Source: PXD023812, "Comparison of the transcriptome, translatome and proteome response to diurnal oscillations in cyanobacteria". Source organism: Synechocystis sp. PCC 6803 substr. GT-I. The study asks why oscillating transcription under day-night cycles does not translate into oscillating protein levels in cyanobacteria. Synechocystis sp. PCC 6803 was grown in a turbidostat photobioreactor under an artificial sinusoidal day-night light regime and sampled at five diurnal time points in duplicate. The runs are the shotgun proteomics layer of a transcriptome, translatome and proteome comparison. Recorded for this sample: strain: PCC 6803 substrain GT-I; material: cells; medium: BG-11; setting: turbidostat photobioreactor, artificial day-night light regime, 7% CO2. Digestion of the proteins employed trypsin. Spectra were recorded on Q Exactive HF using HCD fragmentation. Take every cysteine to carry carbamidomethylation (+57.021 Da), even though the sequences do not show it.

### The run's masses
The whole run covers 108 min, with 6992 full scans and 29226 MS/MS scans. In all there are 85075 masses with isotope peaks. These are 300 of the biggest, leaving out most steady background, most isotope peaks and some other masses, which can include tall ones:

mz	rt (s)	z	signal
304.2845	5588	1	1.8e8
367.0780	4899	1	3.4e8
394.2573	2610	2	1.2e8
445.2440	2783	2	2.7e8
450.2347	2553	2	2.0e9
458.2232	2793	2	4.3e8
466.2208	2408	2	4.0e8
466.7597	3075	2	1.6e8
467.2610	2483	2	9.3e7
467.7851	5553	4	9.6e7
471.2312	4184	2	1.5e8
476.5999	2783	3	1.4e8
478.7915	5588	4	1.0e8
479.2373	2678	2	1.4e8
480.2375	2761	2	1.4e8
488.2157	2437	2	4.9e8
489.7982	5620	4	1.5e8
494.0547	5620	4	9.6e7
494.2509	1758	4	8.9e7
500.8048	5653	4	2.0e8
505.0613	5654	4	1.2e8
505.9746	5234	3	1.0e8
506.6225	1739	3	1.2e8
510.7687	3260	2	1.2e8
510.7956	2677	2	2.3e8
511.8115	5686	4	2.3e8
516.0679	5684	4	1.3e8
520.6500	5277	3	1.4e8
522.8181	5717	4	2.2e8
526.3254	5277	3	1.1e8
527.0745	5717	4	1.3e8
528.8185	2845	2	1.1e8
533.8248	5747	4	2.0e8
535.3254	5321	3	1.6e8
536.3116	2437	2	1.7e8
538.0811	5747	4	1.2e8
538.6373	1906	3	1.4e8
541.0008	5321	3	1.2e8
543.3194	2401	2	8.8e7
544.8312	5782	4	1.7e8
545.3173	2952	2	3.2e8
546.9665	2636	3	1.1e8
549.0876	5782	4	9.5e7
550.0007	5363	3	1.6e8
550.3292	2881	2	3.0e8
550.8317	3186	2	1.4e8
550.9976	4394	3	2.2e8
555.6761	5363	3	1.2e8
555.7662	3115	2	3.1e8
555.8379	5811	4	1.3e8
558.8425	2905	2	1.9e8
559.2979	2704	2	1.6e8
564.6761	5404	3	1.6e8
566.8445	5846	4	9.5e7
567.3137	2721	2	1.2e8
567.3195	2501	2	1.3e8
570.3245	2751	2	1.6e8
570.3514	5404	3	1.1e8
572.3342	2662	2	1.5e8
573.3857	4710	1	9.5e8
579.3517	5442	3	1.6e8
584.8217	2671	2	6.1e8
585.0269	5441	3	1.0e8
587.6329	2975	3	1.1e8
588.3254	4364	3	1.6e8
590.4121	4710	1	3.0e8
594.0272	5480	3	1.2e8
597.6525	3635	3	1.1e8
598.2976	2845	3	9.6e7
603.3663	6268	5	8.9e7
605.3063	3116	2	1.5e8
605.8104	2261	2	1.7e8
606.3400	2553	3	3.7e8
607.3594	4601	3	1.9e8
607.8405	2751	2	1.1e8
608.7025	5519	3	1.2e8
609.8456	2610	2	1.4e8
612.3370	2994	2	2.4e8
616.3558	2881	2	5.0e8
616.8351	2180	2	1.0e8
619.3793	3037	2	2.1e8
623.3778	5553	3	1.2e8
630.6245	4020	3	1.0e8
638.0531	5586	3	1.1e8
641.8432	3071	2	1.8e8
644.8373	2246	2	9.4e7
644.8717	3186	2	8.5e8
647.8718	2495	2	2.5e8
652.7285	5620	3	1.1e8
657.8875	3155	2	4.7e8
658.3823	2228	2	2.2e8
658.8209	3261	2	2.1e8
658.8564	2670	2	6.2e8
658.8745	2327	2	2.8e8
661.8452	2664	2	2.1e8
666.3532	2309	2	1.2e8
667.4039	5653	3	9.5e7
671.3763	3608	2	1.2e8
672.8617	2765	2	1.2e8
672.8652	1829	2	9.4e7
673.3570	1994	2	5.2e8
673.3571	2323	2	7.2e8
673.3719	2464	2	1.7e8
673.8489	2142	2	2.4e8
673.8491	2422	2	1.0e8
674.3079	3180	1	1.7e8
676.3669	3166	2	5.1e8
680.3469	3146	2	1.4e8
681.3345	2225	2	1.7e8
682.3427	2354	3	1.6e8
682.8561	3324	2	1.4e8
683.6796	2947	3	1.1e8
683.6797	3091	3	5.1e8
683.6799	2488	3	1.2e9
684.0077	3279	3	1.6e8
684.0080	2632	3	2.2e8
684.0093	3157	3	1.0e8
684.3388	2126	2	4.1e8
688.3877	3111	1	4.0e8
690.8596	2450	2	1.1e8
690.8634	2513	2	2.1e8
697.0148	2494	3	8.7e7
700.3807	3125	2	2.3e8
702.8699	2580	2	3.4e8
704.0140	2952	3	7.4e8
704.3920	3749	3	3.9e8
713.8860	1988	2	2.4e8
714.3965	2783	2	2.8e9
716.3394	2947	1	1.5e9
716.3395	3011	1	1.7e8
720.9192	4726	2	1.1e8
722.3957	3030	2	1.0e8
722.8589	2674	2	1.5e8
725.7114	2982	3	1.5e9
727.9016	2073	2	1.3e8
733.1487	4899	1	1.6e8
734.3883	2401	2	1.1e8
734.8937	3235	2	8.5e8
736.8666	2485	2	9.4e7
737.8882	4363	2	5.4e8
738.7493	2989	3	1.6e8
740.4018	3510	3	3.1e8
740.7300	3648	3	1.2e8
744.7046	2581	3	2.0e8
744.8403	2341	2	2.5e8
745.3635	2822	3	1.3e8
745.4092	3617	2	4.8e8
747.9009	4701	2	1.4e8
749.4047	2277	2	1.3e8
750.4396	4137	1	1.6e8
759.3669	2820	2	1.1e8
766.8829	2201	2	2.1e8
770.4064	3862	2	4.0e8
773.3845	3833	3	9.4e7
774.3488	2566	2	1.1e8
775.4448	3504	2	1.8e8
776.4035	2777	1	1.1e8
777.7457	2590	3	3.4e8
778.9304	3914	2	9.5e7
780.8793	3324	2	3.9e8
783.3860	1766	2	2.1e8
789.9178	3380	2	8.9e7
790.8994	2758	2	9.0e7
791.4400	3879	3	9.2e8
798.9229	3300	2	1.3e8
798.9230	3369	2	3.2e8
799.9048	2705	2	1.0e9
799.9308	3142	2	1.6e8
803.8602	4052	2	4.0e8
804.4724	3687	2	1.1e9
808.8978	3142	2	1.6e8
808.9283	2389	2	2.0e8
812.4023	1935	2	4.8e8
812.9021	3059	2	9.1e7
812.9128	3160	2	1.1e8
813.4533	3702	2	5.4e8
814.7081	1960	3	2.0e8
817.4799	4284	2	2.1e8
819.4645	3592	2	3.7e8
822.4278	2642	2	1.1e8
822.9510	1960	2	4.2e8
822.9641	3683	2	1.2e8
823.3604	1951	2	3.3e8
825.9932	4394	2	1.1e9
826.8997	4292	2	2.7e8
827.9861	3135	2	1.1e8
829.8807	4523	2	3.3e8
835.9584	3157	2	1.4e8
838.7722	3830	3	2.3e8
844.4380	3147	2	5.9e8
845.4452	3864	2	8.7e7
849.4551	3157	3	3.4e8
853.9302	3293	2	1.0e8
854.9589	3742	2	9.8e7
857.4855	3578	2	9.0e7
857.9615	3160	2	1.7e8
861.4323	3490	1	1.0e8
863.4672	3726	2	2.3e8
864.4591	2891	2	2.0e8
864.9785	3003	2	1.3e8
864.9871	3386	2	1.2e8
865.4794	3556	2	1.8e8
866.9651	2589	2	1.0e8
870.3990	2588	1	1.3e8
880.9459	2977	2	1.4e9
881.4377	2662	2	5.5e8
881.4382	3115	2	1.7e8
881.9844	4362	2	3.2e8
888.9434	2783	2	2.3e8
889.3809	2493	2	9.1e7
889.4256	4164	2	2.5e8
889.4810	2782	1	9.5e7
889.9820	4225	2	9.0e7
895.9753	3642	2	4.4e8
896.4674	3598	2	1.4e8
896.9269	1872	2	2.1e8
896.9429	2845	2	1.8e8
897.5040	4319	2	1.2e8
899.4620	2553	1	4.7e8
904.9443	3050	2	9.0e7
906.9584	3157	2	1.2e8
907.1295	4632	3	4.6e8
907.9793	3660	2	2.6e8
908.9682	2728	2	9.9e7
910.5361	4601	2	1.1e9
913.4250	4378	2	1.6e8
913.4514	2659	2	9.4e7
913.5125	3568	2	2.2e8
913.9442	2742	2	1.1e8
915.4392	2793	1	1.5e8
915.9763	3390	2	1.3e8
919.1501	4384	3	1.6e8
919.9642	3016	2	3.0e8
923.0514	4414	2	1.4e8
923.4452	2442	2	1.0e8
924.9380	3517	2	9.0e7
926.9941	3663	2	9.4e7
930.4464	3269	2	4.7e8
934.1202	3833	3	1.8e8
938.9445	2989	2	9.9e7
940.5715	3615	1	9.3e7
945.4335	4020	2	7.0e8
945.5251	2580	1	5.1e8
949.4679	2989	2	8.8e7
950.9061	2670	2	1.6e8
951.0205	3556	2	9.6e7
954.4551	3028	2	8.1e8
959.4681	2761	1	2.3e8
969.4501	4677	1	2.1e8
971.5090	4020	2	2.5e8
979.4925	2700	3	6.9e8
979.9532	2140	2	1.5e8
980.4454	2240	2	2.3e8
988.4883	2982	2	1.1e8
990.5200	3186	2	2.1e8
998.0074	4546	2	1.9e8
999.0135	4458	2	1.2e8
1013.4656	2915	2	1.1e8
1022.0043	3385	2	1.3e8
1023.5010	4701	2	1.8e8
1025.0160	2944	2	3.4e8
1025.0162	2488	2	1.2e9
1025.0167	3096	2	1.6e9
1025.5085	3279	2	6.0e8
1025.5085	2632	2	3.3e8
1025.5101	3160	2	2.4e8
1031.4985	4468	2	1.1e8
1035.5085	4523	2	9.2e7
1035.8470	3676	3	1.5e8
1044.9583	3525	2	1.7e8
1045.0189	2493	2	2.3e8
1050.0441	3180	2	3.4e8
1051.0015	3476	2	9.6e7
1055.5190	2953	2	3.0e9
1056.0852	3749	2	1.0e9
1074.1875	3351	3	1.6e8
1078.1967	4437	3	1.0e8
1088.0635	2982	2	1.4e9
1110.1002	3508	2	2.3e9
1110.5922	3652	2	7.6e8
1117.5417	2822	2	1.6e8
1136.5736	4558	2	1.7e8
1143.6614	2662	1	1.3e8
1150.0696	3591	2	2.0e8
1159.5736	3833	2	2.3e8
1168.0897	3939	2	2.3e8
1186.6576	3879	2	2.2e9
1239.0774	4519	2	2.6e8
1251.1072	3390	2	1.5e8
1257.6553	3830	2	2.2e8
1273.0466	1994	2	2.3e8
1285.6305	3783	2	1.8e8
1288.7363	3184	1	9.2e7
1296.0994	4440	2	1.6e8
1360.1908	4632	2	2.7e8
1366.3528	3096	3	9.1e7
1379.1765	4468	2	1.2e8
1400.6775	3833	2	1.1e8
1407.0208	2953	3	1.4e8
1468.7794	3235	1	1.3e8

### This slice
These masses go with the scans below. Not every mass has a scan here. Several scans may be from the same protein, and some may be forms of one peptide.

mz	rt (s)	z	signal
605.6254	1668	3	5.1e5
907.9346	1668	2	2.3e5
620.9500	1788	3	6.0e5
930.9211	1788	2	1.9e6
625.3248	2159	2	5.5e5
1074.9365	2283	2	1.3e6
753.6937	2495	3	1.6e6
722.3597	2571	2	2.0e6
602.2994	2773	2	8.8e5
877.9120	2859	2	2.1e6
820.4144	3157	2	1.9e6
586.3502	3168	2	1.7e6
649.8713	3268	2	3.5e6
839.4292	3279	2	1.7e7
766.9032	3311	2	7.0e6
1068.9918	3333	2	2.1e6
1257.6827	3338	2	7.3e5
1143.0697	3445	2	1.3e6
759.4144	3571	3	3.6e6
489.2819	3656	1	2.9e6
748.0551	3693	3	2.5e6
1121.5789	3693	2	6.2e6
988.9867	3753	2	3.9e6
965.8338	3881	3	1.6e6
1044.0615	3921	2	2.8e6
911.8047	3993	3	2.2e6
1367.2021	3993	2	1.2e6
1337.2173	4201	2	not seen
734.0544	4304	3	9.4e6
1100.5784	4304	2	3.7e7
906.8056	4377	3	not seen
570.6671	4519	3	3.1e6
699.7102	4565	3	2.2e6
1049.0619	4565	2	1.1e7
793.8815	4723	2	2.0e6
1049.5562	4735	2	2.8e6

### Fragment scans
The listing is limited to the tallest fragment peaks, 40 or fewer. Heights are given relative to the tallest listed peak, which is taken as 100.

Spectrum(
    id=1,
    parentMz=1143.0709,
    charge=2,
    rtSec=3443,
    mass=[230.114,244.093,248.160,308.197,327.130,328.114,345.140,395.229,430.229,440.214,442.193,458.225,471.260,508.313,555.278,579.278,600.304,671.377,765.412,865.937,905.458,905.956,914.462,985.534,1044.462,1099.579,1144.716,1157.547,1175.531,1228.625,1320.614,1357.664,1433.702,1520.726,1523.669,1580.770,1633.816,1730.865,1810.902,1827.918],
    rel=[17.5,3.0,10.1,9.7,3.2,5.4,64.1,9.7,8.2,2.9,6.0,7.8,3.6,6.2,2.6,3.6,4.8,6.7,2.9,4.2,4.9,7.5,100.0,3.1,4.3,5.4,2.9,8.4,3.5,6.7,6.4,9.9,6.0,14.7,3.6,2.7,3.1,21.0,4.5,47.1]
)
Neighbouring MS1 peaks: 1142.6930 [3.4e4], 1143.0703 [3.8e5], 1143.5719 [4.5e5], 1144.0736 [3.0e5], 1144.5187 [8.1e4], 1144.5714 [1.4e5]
Peak labels: b2 = 230.114 | QD internal = 244.093 | y2 = 248.160 | LPP internal = 308.197 | b3-H2O = 327.130 | b3-NH3 = 328.114 | b3 = 345.140 | y3 = 395.229 | a4 = 430.229 | b4-H2O = 440.214 | b4 = 458.225 | PPIY internal = 471.260 | y4 = 508.313 | b5 = 555.278 | PPIYE internal = 600.304 | y5 = 671.377 | b7 = 765.412 | y14²⁺ = 865.937 | y15-H2O²⁺ = 905.458 | y15-NH3²⁺ = 905.956 | y15²⁺ = 914.462 | y8 = 985.534 | y9 = 1099.579 | y10 = 1228.625 | y11 = 1357.664 | y12 = 1520.726 | y13 = 1633.816 | y14 = 1730.865 | y15-NH3 = 1810.902 | y15 = 1827.918
Sequence: TQDLPPIYEENSNLYLFTK - very high

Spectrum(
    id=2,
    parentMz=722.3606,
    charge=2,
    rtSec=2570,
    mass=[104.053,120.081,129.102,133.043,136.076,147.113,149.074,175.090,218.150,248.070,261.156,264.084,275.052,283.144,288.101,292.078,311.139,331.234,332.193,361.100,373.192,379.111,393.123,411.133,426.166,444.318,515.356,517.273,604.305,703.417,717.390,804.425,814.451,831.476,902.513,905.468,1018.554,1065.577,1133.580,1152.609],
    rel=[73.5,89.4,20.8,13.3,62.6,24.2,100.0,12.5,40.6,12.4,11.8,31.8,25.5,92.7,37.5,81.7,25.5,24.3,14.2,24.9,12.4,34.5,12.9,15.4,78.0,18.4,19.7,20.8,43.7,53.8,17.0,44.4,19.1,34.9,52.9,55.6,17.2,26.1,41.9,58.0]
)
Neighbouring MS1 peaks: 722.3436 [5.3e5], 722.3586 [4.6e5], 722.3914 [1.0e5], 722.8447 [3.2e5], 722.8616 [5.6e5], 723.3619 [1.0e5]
Peak labels: F immonium = 120.081 | y1-H2O = 129.102 | Y immonium = 136.076 | y1 = 147.113 | y2 = 261.156 | a2 = 283.144 | b2 = 311.139 | y3 = 332.193 | b3 = 426.166 | y5 = 517.273 | y6 = 604.305 | y7 = 717.390 | y8 = 804.425 | y9 = 905.468 | y10 = 1018.554 | y11 = 1133.580
Sequence: FYDLTSISGQANK - very high
Likely also present: MCSYAQGMALIAK, charge 2, m/z 722.34; its peaks: y2 = 218.150 | b2 = 292.078 | y3 = 331.234 | b3 = 379.111 | y4 = 444.318 | y5 = 515.356 | y7 = 703.417 | y8 = 831.476 | y9 = 902.513 | y10 = 1065.577 | y11 = 1152.609

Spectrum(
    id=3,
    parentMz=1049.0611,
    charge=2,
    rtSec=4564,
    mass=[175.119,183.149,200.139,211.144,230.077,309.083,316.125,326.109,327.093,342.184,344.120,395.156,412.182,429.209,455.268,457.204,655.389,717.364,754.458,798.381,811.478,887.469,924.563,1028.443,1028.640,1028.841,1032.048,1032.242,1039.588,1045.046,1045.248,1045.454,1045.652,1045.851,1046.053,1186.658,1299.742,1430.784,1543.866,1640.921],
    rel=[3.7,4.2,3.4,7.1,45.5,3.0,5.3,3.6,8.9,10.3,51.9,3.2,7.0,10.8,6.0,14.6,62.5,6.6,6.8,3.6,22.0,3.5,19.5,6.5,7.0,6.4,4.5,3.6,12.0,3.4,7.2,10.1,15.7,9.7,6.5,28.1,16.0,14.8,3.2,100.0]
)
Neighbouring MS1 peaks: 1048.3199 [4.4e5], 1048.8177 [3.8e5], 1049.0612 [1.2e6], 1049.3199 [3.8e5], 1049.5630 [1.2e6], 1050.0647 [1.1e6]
Peak labels: y1 = 175.119 | IP-CO internal = 183.149 | IP internal = 211.144 | b2 = 230.077 | a3 = 316.125 | b3-H2O = 326.109 | b3-NH3 = 327.093 | PIM internal = 342.184 | b3 = 344.120 | a4 = 429.209 | IPIM internal = 455.268 | b4 = 457.204 | y6 = 655.389 | PIMIFD internal = 717.364 | y7 = 754.458 | b7 = 798.381 | y8 = 811.478 | y9 = 924.563 | y10 = 1039.588 | y11 = 1186.658 | y12 = 1299.742 | y13 = 1430.784 | y14 = 1543.866 | y15 = 1640.921
Sequence: DNNIPIMIFDLGVPGNIVR - very high

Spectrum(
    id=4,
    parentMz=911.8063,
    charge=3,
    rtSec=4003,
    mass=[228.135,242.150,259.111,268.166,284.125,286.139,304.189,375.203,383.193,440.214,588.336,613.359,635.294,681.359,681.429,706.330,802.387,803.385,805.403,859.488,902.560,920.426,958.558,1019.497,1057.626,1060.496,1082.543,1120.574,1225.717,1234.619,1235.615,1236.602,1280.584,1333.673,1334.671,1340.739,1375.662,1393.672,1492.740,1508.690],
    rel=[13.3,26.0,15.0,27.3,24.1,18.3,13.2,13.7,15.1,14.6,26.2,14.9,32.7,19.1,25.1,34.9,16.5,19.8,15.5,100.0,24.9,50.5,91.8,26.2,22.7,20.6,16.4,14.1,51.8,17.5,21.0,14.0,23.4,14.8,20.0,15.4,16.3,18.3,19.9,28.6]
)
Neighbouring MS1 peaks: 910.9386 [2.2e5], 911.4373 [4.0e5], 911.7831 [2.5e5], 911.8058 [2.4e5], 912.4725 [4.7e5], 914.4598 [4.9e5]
Peak labels: PAV internal = 268.166 | DPA internal = 284.125 | GDL internal = 286.139 | GIDP internal = 383.193 | b5-H2O = 440.214 | y5 = 588.336 | y12²⁺ = 613.359 | y8 = 859.488 | y9 = 958.558 | y10 = 1057.626 | b11 = 1060.496 | y12 = 1225.717 | b13 = 1280.584 | y13 = 1340.739 | b14-H2O = 1375.662 | b14 = 1393.672 | b15 = 1508.690
Sequence: LSGEALM[Oxidation]GDLGYGIDPAVVGTIAQEIK - high

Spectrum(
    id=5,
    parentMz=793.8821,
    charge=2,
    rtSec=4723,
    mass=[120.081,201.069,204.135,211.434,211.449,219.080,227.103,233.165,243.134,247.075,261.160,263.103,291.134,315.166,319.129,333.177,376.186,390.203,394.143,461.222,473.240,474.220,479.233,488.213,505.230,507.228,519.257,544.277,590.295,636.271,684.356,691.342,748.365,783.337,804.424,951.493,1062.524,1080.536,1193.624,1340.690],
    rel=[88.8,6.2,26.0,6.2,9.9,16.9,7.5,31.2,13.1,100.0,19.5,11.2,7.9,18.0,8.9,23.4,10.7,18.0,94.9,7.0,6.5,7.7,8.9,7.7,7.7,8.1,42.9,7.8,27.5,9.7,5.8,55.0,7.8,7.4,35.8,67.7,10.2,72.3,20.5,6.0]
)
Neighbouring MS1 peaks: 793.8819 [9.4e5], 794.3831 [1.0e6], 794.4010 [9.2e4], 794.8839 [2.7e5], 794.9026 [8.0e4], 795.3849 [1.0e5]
Peak labels: F immonium = 120.081 | y2 = 204.135 | a2 = 219.080 | FL-CO internal = 233.165 | LE internal = 243.134 | b2 = 247.075 | FL internal = 261.160 | DF internal = 263.103 | y3-H2O = 315.166 | y3 = 333.177 | DFL internal = 376.186 | FLE internal = 390.203 | b3 = 394.143 | a4 = 479.233 | TAWE internal = 488.213 | DFLE internal = 505.230 | b4 = 507.228 | y4 = 519.257 | y5 = 590.295 | b5 = 636.271 | y6 = 691.342 | b6 = 783.337 | y7 = 804.424 | y8 = 951.493 | y9-H2O = 1062.524 | y9 = 1080.536 | y10 = 1193.624 | y11 = 1340.690
Sequence: MDFLEFITAWEGK - very high

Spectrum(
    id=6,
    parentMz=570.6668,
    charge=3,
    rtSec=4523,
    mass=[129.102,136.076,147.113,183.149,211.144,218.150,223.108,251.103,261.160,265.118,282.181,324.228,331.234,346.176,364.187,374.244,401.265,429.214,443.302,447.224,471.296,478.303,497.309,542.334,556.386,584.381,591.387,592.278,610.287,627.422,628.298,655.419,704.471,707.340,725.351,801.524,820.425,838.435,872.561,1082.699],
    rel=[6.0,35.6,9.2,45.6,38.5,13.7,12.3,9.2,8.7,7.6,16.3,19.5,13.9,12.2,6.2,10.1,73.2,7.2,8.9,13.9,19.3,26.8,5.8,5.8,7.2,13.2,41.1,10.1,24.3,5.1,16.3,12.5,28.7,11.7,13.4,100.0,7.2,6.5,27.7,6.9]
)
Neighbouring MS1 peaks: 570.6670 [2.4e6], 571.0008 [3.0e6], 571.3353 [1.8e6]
Peak labels: y1-H2O = 129.102 | Y immonium = 136.076 | y1 = 147.113 | PL-CO internal = 183.149 | PL internal = 211.144 | y2 = 218.150 | a2 = 223.108 | b2 = 251.103 | LF internal = 261.160 | YT internal = 265.118 | PLA internal = 282.181 | PLL internal = 324.228 | y3 = 331.234 | b3-H2O = 346.176 | b3 = 364.187 | LLF internal = 374.244 | y7²⁺ = 401.265 | PLLF internal = 471.296 | y4 = 478.303 | PLLFL internal = 584.381 | y5 = 591.387 | b5-H2O = 610.287 | b5 = 628.298 | PLLFLA internal = 655.419 | y6 = 704.471 | b6-H2O = 707.340 | b6 = 725.351 | y7 = 801.524 | b7-H2O = 820.425 | b7 = 838.435 | y8 = 872.561 | y10 = 1082.699
Sequence: YSIYTPLAPLLFLAK - very high

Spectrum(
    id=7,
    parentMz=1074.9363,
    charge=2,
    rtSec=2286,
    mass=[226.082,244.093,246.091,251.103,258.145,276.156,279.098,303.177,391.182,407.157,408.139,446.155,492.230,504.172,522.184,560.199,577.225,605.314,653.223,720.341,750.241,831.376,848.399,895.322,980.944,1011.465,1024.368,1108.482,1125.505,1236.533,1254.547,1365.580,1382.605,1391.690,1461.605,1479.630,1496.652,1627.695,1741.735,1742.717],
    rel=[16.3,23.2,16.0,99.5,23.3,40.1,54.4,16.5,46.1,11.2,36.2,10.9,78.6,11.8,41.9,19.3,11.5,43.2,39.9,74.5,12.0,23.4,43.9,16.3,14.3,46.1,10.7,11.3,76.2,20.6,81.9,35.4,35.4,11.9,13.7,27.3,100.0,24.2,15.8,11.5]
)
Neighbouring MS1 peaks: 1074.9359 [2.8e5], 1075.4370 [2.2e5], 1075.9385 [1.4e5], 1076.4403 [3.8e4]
Peak labels: EN-H2O internal = 226.082 | EN internal = 244.093 | NM internal = 246.091 | a2 = 251.103 | y2-H2O = 258.145 | y2 = 276.156 | b2 = 279.098 | y3 = 391.182 | YEN internal = 407.157 | b3 = 408.139 | y4 = 492.230 | b4-H2O = 504.172 | b4 = 522.184 | y5 = 605.314 | b5 = 653.223 | y6 = 720.341 | b6-NH3 = 750.241 | y7-NH3 = 831.376 | y7 = 848.399 | b7 = 895.322 | y8 = 1011.465 | b8 = 1024.368 | y9-NH3 = 1108.482 | y9 = 1125.505 | y10-H2O = 1236.533 | y10 = 1254.547 | y11-NH3 = 1365.580 | y11 = 1382.605 | y12-NH3 = 1479.630 | y12 = 1496.652 | y13 = 1627.695 | y14 = 1741.735
Sequence: DYENMNQENYQDLTDEK - very high

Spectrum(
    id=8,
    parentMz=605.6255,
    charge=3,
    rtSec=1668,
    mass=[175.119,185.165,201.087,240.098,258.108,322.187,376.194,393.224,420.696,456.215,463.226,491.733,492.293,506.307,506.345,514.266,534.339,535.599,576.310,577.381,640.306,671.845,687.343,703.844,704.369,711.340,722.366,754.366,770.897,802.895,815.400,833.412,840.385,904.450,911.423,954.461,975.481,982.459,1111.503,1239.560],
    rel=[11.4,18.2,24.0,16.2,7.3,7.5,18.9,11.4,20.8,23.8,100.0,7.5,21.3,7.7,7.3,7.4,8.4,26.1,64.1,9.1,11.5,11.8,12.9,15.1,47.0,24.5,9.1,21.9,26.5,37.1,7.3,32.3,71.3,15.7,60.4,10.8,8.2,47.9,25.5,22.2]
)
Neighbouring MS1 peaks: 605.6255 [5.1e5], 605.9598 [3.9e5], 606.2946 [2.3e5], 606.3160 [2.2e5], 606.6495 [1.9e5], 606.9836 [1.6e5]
Peak labels: y1 = 175.119 | AE internal = 201.087 | EQ-H2O internal = 240.098 | EQ internal = 258.108 | y3 = 376.194 | b8²⁺ = 420.696 | b9²⁺ = 456.215 | y4 = 463.226 | b10²⁺ = 491.733 | y5 = 576.310 | b6 = 640.306 | y6-NH3 = 687.343 | y6 = 704.369 | b7 = 711.340 | y7-H2O = 815.400 | y7 = 833.412 | b8 = 840.385 | y8 = 904.450 | b9 = 911.423 | a10 = 954.461 | y9 = 975.481 | b10 = 982.459 | b11 = 1111.503 | b12 = 1239.560
Sequence: [Gln->pyro-Glu]-QSRPSTAEAAEQISSNR - very high

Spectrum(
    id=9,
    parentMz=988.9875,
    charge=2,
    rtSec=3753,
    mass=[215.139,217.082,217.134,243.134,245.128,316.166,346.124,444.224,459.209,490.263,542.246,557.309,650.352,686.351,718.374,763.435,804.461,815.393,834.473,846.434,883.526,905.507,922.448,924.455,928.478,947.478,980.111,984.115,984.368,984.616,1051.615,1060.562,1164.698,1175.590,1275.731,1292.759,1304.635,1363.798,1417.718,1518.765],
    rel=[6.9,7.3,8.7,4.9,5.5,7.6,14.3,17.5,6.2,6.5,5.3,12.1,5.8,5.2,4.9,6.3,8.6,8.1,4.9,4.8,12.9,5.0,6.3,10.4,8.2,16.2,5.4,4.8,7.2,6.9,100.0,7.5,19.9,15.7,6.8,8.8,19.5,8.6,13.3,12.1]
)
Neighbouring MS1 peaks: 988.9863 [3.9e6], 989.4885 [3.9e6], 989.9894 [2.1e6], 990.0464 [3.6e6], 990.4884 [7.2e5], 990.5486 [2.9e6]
Peak labels: b2 = 217.082 | b3 = 346.124 | b4 = 459.209 | y4 = 490.263 | b5-H2O = 542.246 | y6 = 718.374 | y7 = 846.434 | y8 = 947.478 | y9 = 1060.562 | y10 = 1175.590 | y11 = 1304.635 | y12 = 1417.718 | y13 = 1518.765
Sequence: TDELTLEDITQEVESVR - very high

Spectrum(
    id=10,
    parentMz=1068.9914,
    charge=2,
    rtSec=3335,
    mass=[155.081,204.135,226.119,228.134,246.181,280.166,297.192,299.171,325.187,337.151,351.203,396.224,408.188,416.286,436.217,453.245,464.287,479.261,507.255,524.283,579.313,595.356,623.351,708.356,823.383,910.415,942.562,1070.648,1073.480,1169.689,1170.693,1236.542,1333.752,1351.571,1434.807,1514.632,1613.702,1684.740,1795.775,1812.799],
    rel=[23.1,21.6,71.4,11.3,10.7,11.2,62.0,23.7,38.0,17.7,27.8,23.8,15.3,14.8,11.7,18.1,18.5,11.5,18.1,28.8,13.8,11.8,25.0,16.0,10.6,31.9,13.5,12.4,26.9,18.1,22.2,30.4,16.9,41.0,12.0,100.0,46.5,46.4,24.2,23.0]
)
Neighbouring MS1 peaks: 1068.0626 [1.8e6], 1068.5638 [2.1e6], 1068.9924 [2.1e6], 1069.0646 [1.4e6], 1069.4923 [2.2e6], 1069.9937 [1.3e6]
Peak labels: b2 = 155.081 | y2 = 204.135 | b3 = 226.119 | VQ internal = 228.134 | a4 = 297.192 | AVQ internal = 299.171 | b4 = 325.187 | y3 = 351.203 | PAVQ internal = 396.224 | b5-NH3 = 436.217 | b5 = 453.245 | y4 = 464.287 | b6-NH3 = 507.255 | b6 = 524.283 | y5 = 579.313 | a7 = 595.356 | b7 = 623.351 | y6 = 708.356 | y7 = 823.383 | y8 = 910.415 | y9 = 1073.480 | y10 = 1236.542 | y11 = 1351.571 | y12 = 1514.632 | y13 = 1613.702 | y14 = 1684.740 | y15-NH3 = 1795.775 | y15 = 1812.799
Sequence: GPAVQAVYDYYSDEDLFGK - very high

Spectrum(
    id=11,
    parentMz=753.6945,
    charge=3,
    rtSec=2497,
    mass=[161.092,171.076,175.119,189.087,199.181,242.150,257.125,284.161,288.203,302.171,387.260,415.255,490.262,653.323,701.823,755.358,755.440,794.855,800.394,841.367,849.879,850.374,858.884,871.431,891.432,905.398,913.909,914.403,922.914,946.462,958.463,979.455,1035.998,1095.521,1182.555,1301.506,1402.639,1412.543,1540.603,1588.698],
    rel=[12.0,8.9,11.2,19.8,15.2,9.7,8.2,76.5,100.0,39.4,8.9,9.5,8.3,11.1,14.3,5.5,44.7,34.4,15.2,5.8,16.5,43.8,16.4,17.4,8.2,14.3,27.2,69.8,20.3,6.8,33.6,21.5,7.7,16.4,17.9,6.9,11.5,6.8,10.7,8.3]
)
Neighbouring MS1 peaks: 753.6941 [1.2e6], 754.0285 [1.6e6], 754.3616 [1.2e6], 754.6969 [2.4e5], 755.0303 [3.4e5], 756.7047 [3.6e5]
Peak labels: a2 = 161.092 | b2-H2O = 171.076 | y1 = 175.119 | b2 = 189.087 | IQ internal = 242.150 | QQ internal = 257.125 | b3-H2O = 284.161 | y2 = 288.203 | b3 = 302.171 | a4 = 387.260 | b4 = 415.255 | y4 = 490.262 | y5 = 653.323 | y12²⁺ = 701.823 | y14²⁺ = 794.855 | y6 = 800.394 | y15-H2O²⁺ = 849.879 | y15-NH3²⁺ = 850.374 | y15²⁺ = 858.884 | y7 = 871.431 | y16-H2O²⁺ = 913.909 | y16-NH3²⁺ = 914.403 | y16²⁺ = 922.914 | y8 = 958.463 | y17²⁺ = 979.455 | y18²⁺ = 1035.998 | y9 = 1095.521 | y10 = 1182.555 | y12 = 1402.639 | y14 = 1588.698
Sequence: TSLIQQGEGYSHSAFYSDIR - very high

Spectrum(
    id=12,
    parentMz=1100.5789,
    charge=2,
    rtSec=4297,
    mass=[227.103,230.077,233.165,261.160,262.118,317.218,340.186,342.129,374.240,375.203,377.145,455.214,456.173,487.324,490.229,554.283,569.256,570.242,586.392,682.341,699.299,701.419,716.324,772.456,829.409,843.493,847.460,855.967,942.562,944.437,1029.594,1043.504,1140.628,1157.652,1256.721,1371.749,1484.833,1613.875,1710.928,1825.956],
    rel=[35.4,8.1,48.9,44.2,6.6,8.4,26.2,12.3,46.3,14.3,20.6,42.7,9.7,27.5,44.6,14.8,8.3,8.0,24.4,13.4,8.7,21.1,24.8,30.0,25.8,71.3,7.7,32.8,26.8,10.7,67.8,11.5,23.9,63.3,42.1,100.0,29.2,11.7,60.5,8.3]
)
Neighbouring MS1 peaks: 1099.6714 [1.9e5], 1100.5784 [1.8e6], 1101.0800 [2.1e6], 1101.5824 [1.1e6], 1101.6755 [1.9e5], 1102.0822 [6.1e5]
Peak labels: PE internal = 227.103 | ND internal = 230.077 | a2 = 233.165 | b2 = 261.160 | FN internal = 262.118 | y3 = 317.218 | PEI internal = 340.186 | DPE internal = 342.129 | y4 = 374.240 | b3 = 375.203 | FND internal = 377.145 | DPEI internal = 455.214 | NDPE internal = 456.173 | y5 = 487.324 | b4 = 490.229 | PEIDV internal = 554.283 | y6 = 586.392 | PEIDVQ internal = 682.341 | b6-NH3 = 699.299 | y7 = 701.419 | b6 = 716.324 | y8 = 772.456 | b7 = 829.409 | y9 = 843.493 | y17-NH3²⁺ = 847.460 | y17²⁺ = 855.967 | y10 = 942.562 | b8 = 944.437 | y11 = 1029.594 | b9 = 1043.504 | y12-NH3 = 1140.628 | y12 = 1157.652 | y13 = 1256.721 | y14 = 1371.749 | y15 = 1484.833 | y16 = 1613.875 | y17 = 1710.928 | y18 = 1825.956
Sequence: LFNDPEIDVQSVAADVIGGLK - very high

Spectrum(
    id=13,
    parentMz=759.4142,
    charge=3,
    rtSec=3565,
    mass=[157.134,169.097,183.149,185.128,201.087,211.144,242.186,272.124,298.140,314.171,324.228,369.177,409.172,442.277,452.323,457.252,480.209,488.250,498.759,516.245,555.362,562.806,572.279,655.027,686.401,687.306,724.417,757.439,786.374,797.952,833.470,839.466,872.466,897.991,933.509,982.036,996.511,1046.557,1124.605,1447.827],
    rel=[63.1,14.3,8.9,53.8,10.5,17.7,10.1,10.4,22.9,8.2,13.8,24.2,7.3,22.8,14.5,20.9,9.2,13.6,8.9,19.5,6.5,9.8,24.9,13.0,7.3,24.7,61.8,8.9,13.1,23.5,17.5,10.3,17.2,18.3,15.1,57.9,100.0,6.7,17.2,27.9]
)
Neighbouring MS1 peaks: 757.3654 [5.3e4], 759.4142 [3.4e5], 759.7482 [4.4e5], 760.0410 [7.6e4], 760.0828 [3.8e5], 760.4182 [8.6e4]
Peak labels: a2 = 157.134 | PA internal = 169.097 | PL-CO internal = 183.149 | b2 = 185.128 | AE internal = 201.087 | PL internal = 211.144 | LK internal = 242.186 | AEA internal = 272.124 | EPA internal = 298.140 | b3 = 314.171 | PLL internal = 324.228 | PAEA internal = 369.177 | PLLK internal = 452.323 | y4 = 457.252 | y9²⁺ = 498.759 | PAEAF internal = 516.245 | y10²⁺ = 562.806 | y5 = 572.279 | y18³⁺ = 655.027 | y6 = 687.306 | y13²⁺ = 724.417 | y7 = 786.374 | y14²⁺ = 797.952 | y15²⁺ = 833.470 | y16²⁺ = 897.991 | y17²⁺ = 933.509 | y18²⁺ = 982.036 | y9 = 996.511 | y19²⁺ = 1046.557 | y10 = 1124.605 | y13 = 1447.827
Sequence: ALEPAEAFPLLKPLVN[Deamidated]DANPR - very high

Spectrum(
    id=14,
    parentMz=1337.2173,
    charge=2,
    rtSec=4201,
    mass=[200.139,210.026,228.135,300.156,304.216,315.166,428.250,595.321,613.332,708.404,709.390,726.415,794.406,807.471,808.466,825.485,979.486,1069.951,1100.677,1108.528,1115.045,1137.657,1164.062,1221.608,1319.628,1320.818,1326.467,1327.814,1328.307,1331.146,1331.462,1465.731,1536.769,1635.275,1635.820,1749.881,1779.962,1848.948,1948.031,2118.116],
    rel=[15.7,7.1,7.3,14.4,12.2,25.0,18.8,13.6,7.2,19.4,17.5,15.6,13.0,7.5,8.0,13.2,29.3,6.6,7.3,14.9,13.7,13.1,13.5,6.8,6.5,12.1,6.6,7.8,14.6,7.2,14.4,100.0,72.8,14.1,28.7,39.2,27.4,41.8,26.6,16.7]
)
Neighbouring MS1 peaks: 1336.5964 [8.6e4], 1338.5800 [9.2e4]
Peak labels: NI-CO internal = 200.139 | NI internal = 228.135 | LEG internal = 300.156 | b3 = 315.166 | b4 = 428.250 | b6-H2O = 595.321 | b6 = 613.332 | b7-H2O = 708.404 | b7-NH3 = 709.390 | b7 = 726.415 | y6 = 794.406 | b8-H2O = 807.471 | b8-NH3 = 808.466 | b8 = 825.485 | y9 = 979.486 | y10 = 1108.528 | b11 = 1137.657 | y11 = 1221.608 | y13 = 1465.731 | y14 = 1536.769 | y15 = 1635.820 | y16 = 1749.881 | y17 = 1848.948 | y18 = 1948.031 | y20 = 2118.116
Sequence: TVNIQGIVVNVAPFLEGGAYQIQDK - very high

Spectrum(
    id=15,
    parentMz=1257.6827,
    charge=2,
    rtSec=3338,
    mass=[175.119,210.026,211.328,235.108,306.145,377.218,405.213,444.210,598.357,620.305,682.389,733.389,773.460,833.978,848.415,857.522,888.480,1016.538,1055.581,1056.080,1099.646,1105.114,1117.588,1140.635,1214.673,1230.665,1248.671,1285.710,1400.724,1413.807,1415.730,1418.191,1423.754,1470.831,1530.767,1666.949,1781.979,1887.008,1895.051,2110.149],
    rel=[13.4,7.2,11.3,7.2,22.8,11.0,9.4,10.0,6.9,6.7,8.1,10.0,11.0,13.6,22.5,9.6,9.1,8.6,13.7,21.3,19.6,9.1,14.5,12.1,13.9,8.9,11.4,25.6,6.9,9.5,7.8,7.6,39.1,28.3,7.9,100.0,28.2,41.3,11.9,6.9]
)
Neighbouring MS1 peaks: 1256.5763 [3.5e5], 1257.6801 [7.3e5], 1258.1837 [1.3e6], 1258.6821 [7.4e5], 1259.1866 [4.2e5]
Peak labels: y1 = 175.119 | b2 = 235.108 | b3 = 306.145 | a4 = 377.218 | b4 = 405.213 | SQLD internal = 444.210 | b6 = 620.305 | b7 = 733.389 | y15²⁺ = 833.978 | b8 = 848.415 | y7 = 857.522 | y19²⁺ = 1055.581 | y19²⁺+i = 1056.080 | y9 = 1099.646 | y20²⁺ = 1105.114 | y21²⁺ = 1140.635 | y10 = 1214.673 | prec-H2O²⁺ = 1248.671 | y11 = 1285.710 | y12 = 1413.807 | b14 = 1415.730 | y13 = 1470.831 | y15 = 1666.949 | y16 = 1781.979 | y17 = 1895.051 | y19 = 2110.149
Sequence: YAAVSQLDPVGKADLEQSLQLLR - very high

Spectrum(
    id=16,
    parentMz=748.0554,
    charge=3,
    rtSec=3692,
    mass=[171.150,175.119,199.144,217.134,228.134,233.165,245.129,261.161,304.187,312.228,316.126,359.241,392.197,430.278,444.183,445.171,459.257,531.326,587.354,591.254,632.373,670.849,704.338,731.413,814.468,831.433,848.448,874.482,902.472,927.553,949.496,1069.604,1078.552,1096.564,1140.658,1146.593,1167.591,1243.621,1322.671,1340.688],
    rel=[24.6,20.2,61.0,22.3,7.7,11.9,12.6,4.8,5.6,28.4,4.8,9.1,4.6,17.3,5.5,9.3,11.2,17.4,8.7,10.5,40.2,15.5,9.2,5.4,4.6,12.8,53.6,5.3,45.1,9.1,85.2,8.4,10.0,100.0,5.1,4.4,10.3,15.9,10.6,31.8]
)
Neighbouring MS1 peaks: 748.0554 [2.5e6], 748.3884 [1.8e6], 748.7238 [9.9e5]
Peak labels: a2 = 171.150 | y1 = 175.119 | b2 = 199.144 | PF-CO internal = 217.134 | IF-CO internal = 233.165 | PF internal = 245.129 | IF internal = 261.161 | b3 = 312.228 | GSGN internal = 316.126 | y3 = 359.241 | PFF internal = 392.197 | y4 = 430.278 | y5 = 531.326 | b6 = 587.354 | y6 = 632.373 | y12²⁺ = 670.849 | b8 = 731.413 | y8 = 848.448 | a10 = 874.482 | b10 = 902.472 | y9 = 949.496 | y10-H2O = 1078.552 | y10 = 1096.564 | b12 = 1146.593 | y12-H2O = 1322.671 | y12 = 1340.688
Sequence: VVIFGAGSGNPFFTTDTTAALR - very high
Likely also present: AGLINVLIEIPAGSK, charge 2, m/z 747.95; its peaks: y5 = 459.257 | y8 = 814.468 | y9 = 927.553 | y11 = 1140.658

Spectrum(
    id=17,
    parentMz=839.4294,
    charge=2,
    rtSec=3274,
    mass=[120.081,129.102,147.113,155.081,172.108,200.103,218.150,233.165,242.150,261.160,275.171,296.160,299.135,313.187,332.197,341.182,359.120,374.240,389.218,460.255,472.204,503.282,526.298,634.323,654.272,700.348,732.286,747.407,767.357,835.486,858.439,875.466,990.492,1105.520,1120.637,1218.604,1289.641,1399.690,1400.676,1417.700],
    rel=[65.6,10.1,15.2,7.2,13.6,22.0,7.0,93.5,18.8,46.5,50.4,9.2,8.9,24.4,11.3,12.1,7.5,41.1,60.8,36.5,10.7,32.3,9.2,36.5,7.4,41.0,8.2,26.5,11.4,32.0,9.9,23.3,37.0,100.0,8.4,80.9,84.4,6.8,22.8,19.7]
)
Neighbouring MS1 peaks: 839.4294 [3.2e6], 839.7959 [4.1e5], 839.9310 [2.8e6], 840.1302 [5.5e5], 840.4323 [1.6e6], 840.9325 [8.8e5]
Peak labels: F immonium = 120.081 | y1-H2O = 129.102 | y1 = 147.113 | QA-CO internal = 172.108 | QA internal = 200.103 | y2 = 218.150 | a2 = 233.165 | LQ internal = 242.150 | b2 = 261.160 | y3 = 275.171 | LQA internal = 313.187 | DDQ internal = 359.120 | y4 = 374.240 | b3 = 389.218 | b4 = 460.255 | LDDQ internal = 472.204 | y5 = 503.282 | y6 = 634.323 | y13-H2O²⁺ = 700.348 | y7 = 747.407 | y8-NH3 = 858.439 | y8 = 875.466 | y9 = 990.492 | y10 = 1105.520 | y11 = 1218.604 | y12 = 1289.641 | y13-H2O = 1399.690 | y13-NH3 = 1400.676 | y13 = 1417.700
Sequence: FLQALDDQLMEVGAK - very high

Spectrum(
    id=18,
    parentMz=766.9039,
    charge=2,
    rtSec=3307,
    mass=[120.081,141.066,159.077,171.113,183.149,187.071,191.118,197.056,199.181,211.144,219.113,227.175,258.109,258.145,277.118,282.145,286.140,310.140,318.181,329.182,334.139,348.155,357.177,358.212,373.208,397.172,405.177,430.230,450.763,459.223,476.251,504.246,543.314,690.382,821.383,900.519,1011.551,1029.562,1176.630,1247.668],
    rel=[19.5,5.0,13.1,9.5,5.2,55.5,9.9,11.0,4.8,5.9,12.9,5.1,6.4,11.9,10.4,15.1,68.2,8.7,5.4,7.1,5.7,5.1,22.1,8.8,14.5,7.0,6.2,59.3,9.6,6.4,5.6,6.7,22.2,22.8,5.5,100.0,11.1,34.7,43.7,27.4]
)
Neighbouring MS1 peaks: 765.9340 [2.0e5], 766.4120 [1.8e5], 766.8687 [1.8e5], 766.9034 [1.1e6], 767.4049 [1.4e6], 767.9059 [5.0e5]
Peak labels: F immonium = 120.081 | a2 = 159.077 | VA internal = 171.113 | PI-CO internal = 183.149 | b2 = 187.071 | AF-CO internal = 191.118 | PI internal = 211.144 | AF internal = 219.113 | a3 = 258.145 | FE internal = 277.118 | b3 = 286.140 | VAF internal = 318.181 | a4 = 329.182 | AFE internal = 348.155 | b4 = 357.177 | PIF internal = 358.212 | y3 = 373.208 | y4 = 430.230 | y8²⁺ = 450.763 | a5 = 476.251 | b5 = 504.246 | y5 = 543.314 | y6 = 690.382 | y8 = 900.519 | y9-H2O = 1011.551 | y9 = 1029.562 | y10 = 1176.630 | y11 = 1247.668
Sequence: GEVAFEPIFIGPEK - very high

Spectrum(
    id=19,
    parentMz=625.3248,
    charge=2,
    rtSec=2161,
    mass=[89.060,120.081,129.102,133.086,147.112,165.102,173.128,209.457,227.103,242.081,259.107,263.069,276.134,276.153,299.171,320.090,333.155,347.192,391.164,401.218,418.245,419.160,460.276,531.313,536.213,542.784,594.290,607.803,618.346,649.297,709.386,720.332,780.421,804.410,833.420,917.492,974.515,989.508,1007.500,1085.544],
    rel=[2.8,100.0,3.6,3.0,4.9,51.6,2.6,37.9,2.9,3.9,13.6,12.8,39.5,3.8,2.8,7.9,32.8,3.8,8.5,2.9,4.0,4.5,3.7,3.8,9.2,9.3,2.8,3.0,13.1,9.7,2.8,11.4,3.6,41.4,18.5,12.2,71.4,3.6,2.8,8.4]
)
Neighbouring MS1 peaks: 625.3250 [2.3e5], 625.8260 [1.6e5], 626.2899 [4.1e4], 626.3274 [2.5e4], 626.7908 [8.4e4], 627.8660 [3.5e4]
Peak labels: F immonium = 120.081 | y1-H2O = 129.102 | y1 = 147.112 | b2-NH3 = 259.107 | b2 = 276.134 | y2 = 276.153 | QGI internal = 299.171 | b3 = 333.155 | y3 = 347.192 | y4 = 460.276 | y5 = 531.313 | y11-H2O²⁺ = 542.784 | y6 = 618.346 | y8 = 804.410 | y9 = 917.492 | y10 = 974.515
Sequence: FQGIGESALAEK - very high

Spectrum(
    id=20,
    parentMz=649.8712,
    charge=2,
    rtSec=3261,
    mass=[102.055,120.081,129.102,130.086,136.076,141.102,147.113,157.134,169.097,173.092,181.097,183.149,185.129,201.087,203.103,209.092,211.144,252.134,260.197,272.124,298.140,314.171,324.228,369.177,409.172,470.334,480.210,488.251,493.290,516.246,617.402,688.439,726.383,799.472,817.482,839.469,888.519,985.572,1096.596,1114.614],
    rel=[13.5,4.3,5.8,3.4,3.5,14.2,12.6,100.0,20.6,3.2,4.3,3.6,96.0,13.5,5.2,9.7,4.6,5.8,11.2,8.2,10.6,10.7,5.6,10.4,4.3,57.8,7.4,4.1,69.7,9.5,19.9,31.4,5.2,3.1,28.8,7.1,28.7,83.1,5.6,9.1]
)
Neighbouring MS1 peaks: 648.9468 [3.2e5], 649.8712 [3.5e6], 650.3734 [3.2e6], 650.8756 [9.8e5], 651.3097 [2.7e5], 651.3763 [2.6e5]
Compared with scan 13, the neutral mass is about 977.49 Da lighter. Recurring here: that scan's b2 and b3. Shifted by that mass, divided by the ion's charge: that scan's y10 to 147.113 (y1 here), y13 to 470.334 (y4 here), y18²⁺ to 493.290 (y9²⁺ here).
Peak labels: E immonium = 102.055 | F immonium = 120.081 | y1-H2O = 129.102 | y1-NH3 = 130.086 | PA-CO internal = 141.102 | y1 = 147.113 | a2 = 157.134 | PA internal = 169.097 | AE-CO internal = 173.092 | PL-CO internal = 183.149 | b2 = 185.129 | AE internal = 201.087 | PL internal = 211.144 | y2 = 260.197 | AEA internal = 272.124 | EPA internal = 298.140 | b3 = 314.171 | PLL internal = 324.228 | PAEA internal = 369.177 | y4 = 470.334 | y9²⁺ = 493.290 | PAEAF internal = 516.246 | y5 = 617.402 | y6 = 688.439 | y7-H2O = 799.472 | y7 = 817.482 | y8 = 888.519 | y9 = 985.572 | y10-H2O = 1096.596 | y10 = 1114.614
Sequence: ALEPAEAFPLLK - very high

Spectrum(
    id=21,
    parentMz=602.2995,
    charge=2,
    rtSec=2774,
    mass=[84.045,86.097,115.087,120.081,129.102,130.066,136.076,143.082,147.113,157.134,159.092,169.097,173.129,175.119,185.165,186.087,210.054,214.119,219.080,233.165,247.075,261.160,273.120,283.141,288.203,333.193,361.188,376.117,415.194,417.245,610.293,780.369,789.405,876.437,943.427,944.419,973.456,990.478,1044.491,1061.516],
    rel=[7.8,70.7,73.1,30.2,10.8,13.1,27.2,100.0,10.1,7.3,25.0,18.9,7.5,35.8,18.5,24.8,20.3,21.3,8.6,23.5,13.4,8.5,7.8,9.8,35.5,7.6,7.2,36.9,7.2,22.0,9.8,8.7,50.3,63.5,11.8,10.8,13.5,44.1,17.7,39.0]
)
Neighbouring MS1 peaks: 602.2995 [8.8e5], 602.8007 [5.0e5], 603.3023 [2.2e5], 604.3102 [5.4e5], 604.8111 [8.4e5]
Peak labels: E-H2O immonium = 84.045 | L/I immonium = 86.097 | a2 = 115.087 | b2 = 143.082 | W immonium = 159.092 | y1 = 175.119 | AN internal = 186.087 | b3 = 214.119 | ANS internal = 273.120 | y2 = 288.203 | b5 = 415.194 | y3 = 417.245 | y5 = 789.405 | y6 = 876.437 | y7-NH3 = 973.456 | y7 = 990.478 | y8-NH3 = 1044.491 | y8 = 1061.516
Sequence: AAANSWWEIR - very high

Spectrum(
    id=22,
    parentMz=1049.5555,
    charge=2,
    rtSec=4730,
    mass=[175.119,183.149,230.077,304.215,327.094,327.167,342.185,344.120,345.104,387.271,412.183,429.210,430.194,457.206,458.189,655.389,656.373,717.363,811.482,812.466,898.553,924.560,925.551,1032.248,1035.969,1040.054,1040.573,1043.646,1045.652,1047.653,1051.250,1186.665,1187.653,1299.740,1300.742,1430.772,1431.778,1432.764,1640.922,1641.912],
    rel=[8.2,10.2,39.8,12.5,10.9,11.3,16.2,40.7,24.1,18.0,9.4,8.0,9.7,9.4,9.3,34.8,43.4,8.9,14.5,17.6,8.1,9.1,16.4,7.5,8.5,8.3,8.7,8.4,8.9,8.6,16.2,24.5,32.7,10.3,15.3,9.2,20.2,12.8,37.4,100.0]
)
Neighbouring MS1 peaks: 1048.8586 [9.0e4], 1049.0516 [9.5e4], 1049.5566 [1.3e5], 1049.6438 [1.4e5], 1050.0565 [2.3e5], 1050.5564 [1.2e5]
Against scan 3, this peptide measures about 0.99 Da heavier. The peaks in common include that scan's b2, b3, b4 and y1. Moved by the same mass: that scan's y6 to 656.373, y8 to 812.466, y9 to 925.551, y10 to 1040.573, y11 to 1187.653.
Peak labels: y1 = 175.119 | b2 = 230.077 | b3-NH3 = 327.094 | PIM internal = 342.185 | b3 = 344.120 | y3 = 387.271 | a4 = 429.210 | b4 = 457.206 | y6 = 656.373 | PIMIFD internal = 717.363 | y8 = 812.466 | y9 = 925.551 | y10 = 1040.573 | y11 = 1187.653 | y12 = 1300.742 | y13 = 1431.778 | y15 = 1641.912
Sequence: DNNIPIMIFDLGVPGN[Deamidated]IVR - high

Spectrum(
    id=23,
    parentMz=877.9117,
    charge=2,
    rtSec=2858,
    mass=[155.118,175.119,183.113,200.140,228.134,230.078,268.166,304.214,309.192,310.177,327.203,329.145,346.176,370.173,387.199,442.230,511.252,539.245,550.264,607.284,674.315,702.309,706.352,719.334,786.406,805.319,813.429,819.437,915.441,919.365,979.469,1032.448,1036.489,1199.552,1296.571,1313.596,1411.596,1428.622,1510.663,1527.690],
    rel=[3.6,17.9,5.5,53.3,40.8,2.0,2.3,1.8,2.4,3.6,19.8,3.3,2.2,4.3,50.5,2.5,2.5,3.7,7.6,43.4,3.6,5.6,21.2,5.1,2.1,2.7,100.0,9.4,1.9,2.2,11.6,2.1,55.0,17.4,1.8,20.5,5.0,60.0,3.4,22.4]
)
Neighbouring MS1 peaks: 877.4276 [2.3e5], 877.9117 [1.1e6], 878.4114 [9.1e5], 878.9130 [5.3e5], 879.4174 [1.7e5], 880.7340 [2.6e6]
Peak labels: y1 = 175.119 | a2 = 200.140 | b2 = 228.134 | DN internal = 230.078 | b3-H2O = 309.192 | b3-NH3 = 310.177 | b3 = 327.203 | VDN internal = 329.145 | y3-NH3 = 370.173 | y3 = 387.199 | b4 = 442.230 | b5-NH3 = 539.245 | y4 = 550.264 | y5 = 607.284 | b6-NH3 = 702.309 | y6 = 706.352 | b6 = 719.334 | y7 = 819.437 | b8-NH3 = 919.365 | y8 = 979.469 | b9-NH3 = 1032.448 | y9 = 1036.489 | y10 = 1199.552 | y11-NH3 = 1296.571 | y11 = 1313.596 | y12-NH3 = 1411.596 | y12 = 1428.622 | y13-NH3 = 1510.663 | y13 = 1527.690
Sequence: NLVDNYGCIVGYPDR - very high

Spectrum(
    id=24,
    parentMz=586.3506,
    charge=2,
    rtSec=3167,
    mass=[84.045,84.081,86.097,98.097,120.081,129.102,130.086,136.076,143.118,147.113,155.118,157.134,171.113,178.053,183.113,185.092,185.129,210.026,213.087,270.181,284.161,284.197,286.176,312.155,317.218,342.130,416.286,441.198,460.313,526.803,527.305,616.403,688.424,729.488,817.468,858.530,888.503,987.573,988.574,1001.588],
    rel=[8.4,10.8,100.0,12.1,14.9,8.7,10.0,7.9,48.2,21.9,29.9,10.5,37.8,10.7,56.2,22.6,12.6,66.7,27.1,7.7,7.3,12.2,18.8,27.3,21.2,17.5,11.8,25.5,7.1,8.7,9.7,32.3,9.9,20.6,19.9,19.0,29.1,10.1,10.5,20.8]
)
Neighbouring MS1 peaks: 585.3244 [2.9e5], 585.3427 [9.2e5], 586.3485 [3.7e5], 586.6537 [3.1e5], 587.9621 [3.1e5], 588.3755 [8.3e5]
Peak labels: E-H2O immonium = 84.045 | K-NH3 immonium = 84.081 | L/I immonium = 86.097 | y1-H2O = 129.102 | y1-NH3 = 130.086 | a2 = 143.118 | y1 = 147.113 | b2 = 171.113 | b3 = 284.197 | y4 = 460.313 | y6 = 688.424 | y7 = 817.468 | y8 = 888.503 | y9 = 1001.588
Sequence: AVLAELDLSLK - very high

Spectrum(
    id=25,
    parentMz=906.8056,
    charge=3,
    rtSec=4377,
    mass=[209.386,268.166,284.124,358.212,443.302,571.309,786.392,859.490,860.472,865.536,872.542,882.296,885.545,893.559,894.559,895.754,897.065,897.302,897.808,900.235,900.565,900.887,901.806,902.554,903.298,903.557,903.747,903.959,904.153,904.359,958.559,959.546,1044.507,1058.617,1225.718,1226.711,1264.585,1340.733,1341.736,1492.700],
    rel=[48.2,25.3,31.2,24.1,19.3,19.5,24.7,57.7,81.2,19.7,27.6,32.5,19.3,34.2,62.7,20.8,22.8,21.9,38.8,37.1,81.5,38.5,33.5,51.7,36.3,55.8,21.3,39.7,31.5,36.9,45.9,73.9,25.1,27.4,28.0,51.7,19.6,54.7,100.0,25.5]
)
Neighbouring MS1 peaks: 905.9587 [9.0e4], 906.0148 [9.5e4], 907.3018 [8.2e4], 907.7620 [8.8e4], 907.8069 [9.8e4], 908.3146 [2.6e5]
Peak labels: PAV internal = 268.166 | DPA internal = 284.124 | b6 = 571.309 | y8 = 860.472 | y9 = 959.546 | b11 = 1044.507 | y10 = 1058.617 | y12 = 1226.711 | b13 = 1264.585 | y13 = 1341.736 | b15 = 1492.700
Sequence: LSGEALMGDLGYGIDPAVVGTIAQ[Deamidated]EIK - low; alternatively LSGEALMGDLGYGIDPAVVGTIAQEIK picked at isotope +1 - very low

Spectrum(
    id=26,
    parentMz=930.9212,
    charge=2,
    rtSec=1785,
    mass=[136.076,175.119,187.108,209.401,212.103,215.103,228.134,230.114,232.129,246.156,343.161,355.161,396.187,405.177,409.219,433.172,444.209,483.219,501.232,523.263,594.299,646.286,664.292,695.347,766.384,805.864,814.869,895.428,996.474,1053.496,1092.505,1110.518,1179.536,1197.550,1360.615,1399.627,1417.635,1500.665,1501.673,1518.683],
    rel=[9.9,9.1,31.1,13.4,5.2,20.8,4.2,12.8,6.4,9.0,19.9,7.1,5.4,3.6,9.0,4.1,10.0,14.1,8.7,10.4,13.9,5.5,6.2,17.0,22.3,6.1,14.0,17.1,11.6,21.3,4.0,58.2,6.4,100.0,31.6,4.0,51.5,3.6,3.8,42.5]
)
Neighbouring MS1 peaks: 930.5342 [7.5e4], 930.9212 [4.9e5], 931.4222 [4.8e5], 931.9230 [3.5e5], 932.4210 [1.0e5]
Peak labels: Y immonium = 136.076 | y1 = 175.119 | a2 = 187.108 | QT-H2O internal = 212.103 | b2 = 215.103 | VQ internal = 228.134 | QT internal = 230.114 | y2 = 246.156 | b3 = 343.161 | y3 = 409.219 | b4 = 444.209 | b5-H2O = 483.219 | b5 = 501.232 | y4 = 523.263 | y5 = 594.299 | b6-H2O = 646.286 | b6 = 664.292 | y6 = 695.347 | y7 = 766.384 | y16-H2O²⁺ = 814.869 | y8 = 895.428 | y9 = 996.474 | y10 = 1053.496 | y11-H2O = 1092.505 | y11 = 1110.518 | y12-H2O = 1179.536 | y12 = 1197.550 | y13 = 1360.615 | y14-H2O = 1399.627 | y14 = 1417.635 | y15-H2O = 1500.665 | y15-H2O+i = 1501.673 | y15 = 1518.683
Sequence: DVQTGYSGGTEATANYAR - very high

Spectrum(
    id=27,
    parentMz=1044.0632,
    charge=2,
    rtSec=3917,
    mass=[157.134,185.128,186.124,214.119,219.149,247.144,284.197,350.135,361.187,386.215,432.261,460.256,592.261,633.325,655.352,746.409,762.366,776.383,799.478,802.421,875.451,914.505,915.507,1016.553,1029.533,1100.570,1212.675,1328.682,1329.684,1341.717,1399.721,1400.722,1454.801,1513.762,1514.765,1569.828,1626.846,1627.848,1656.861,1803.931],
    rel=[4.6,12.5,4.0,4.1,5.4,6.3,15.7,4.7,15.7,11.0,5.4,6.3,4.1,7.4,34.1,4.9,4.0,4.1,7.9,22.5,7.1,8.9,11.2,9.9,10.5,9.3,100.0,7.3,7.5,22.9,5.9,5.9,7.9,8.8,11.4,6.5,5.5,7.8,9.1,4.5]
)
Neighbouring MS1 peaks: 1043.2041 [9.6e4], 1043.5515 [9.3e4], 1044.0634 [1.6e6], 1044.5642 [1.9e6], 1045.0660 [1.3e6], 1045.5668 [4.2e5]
Peak labels: a2 = 157.134 | b2 = 185.128 | VF-CO internal = 219.149 | VF internal = 247.144 | b3 = 284.197 | FSD internal = 350.135 | y3 = 386.215 | b6 = 633.325 | y6 = 655.352 | b7 = 746.409 | y7 = 802.421 | b8 = 875.451 | y8 = 915.507 | y9 = 1016.553 | y11 = 1212.675 | y12 = 1341.717 | y13 = 1454.801 | y14 = 1569.828 | y15 = 1656.861 | y16 = 1803.931
Sequence: ALVFSDLEPVTIFPATPNR - very high

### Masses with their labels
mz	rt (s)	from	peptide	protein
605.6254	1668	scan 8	[Gln->pyro-Glu]-QSRPSTAEAAEQISSNR	ccmN
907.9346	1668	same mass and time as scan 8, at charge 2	[Gln->pyro-Glu]-QSRPSTAEAAEQISSNR	ccmN
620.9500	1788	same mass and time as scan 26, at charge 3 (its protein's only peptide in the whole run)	DVQTGYSGGTEATANYAR	msrA2 (rests on one peptide)
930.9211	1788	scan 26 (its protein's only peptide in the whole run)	DVQTGYSGGTEATANYAR	msrA2 (rests on one peptide)
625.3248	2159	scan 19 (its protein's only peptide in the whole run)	FQGIGESALAEK	slr0427 (rests on one peptide)
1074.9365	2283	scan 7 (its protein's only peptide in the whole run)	DYENMNQENYQDLTDEK	Slr0582 protein (Q55409) (rests on one peptide)
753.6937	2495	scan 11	TSLIQQGEGYSHSAFYSDIR	cpcS1
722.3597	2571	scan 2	FYDLTSISGQANK	Slr1272 protein (P74184)
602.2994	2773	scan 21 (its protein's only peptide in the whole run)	AAANSWWEIR	prmA (rests on one peptide)
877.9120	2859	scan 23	NLVDNYGCIVGYPDR	Slr1272 protein (P74184)
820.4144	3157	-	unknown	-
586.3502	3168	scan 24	AVLAELDLSLK	Sll1109 protein (P74708)
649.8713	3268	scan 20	ALEPAEAFPLLK	Sll1663 protein (P72807)
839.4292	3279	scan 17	FLQALDDQLMEVGAK	Slr1338 protein (P74074)
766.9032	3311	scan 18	GEVAFEPIFIGPEK	Sll0623 protein (P74577)
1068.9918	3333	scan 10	GPAVQAVYDYYSDEDLFGK	sll1178
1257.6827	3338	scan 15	YAAVSQLDPVGKADLEQSLQLLR	Sll1663 protein (P72807)
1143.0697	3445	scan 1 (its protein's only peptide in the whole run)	TQDLPPIYEENSNLYLFTK	Slr2122 protein (P73989) (rests on one peptide)
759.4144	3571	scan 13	ALEPAEAFPLLKPLVN[Deamidated]DANPR	Sll1663 protein (P72807)
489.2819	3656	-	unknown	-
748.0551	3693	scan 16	VVIFGAGSGNPFFTTDTTAALR	pyrH
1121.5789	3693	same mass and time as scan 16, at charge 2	VVIFGAGSGNPFFTTDTTAALR	pyrH
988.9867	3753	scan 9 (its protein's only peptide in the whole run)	TDELTLEDITQEVESVR	Ssr2201 protein (P74009) (rests on one peptide)
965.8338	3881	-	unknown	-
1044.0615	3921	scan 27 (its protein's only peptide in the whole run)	ALVFSDLEPVTIFPATPNR	nadK2 (rests on one peptide)
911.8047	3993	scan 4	LSGEALM[Oxidation]GDLGYGIDPAVVGTIAQEIK	pyrH
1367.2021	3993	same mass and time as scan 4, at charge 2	LSGEALM[Oxidation]GDLGYGIDPAVVGTIAQEIK	pyrH
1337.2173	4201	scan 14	TVNIQGIVVNVAPFLEGGAYQIQDK	Sll0623 protein (P74577)
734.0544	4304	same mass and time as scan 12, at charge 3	LFNDPEIDVQSVAADVIGGLK	Sll1663 protein (P72807)
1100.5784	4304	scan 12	LFNDPEIDVQSVAADVIGGLK	Sll1663 protein (P72807)
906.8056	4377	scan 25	LSGEALMGDLGYGIDPAVVGTIAQ[Deamidated]EIK (only a guess)	pyrH, if the peptide is right
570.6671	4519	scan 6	YSIYTPLAPLLFLAK	Sll1109 protein (P74708)
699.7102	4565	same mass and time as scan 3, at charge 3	DNNIPIMIFDLGVPGNIVR	pyrH
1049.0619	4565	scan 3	DNNIPIMIFDLGVPGNIVR	pyrH
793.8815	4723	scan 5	MDFLEFITAWEGK	cpcS1
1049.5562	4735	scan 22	DNNIPIMIFDLGVPGN[Deamidated]IVR	pyrH

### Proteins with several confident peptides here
- Scans 2 and 23: 2 peptides of Slr1272 protein (slr1272, P74184). These scans cover residues 86-100 and 167-179 of its 254 residues.
- Scans 3, 4, 16 and 22: 3 peptides of Uridylate kinase (pyrH, P74457). These scans cover residues 30-56, 145-166 and 224-242 of its 260 residues. Scan 25 may belong here too.
- Scans 5 and 11: 2 peptides of Chromophore lyase CpcS/CpeS 1 (cpcS1, P73747). These scans cover residues 12-24 and 161-180 of its 186 residues.
- Scans 6 and 24: 2 peptides of Sll1109 protein (sll1109, P74708). These scans cover residues 88-98 and 150-164 of its 194 residues.
- Scans 12, 13, 15 and 20: 4 peptides of Sll1663 protein (sll1663, P72807). These scans cover residues 29-49, 52-74 and 77-97 of its 220 residues.
- Scans 14 and 18: 2 peptides of Sll0623 protein (sll0623, P74577). These scans cover residues 63-87 and 110-123 of its 262 residues.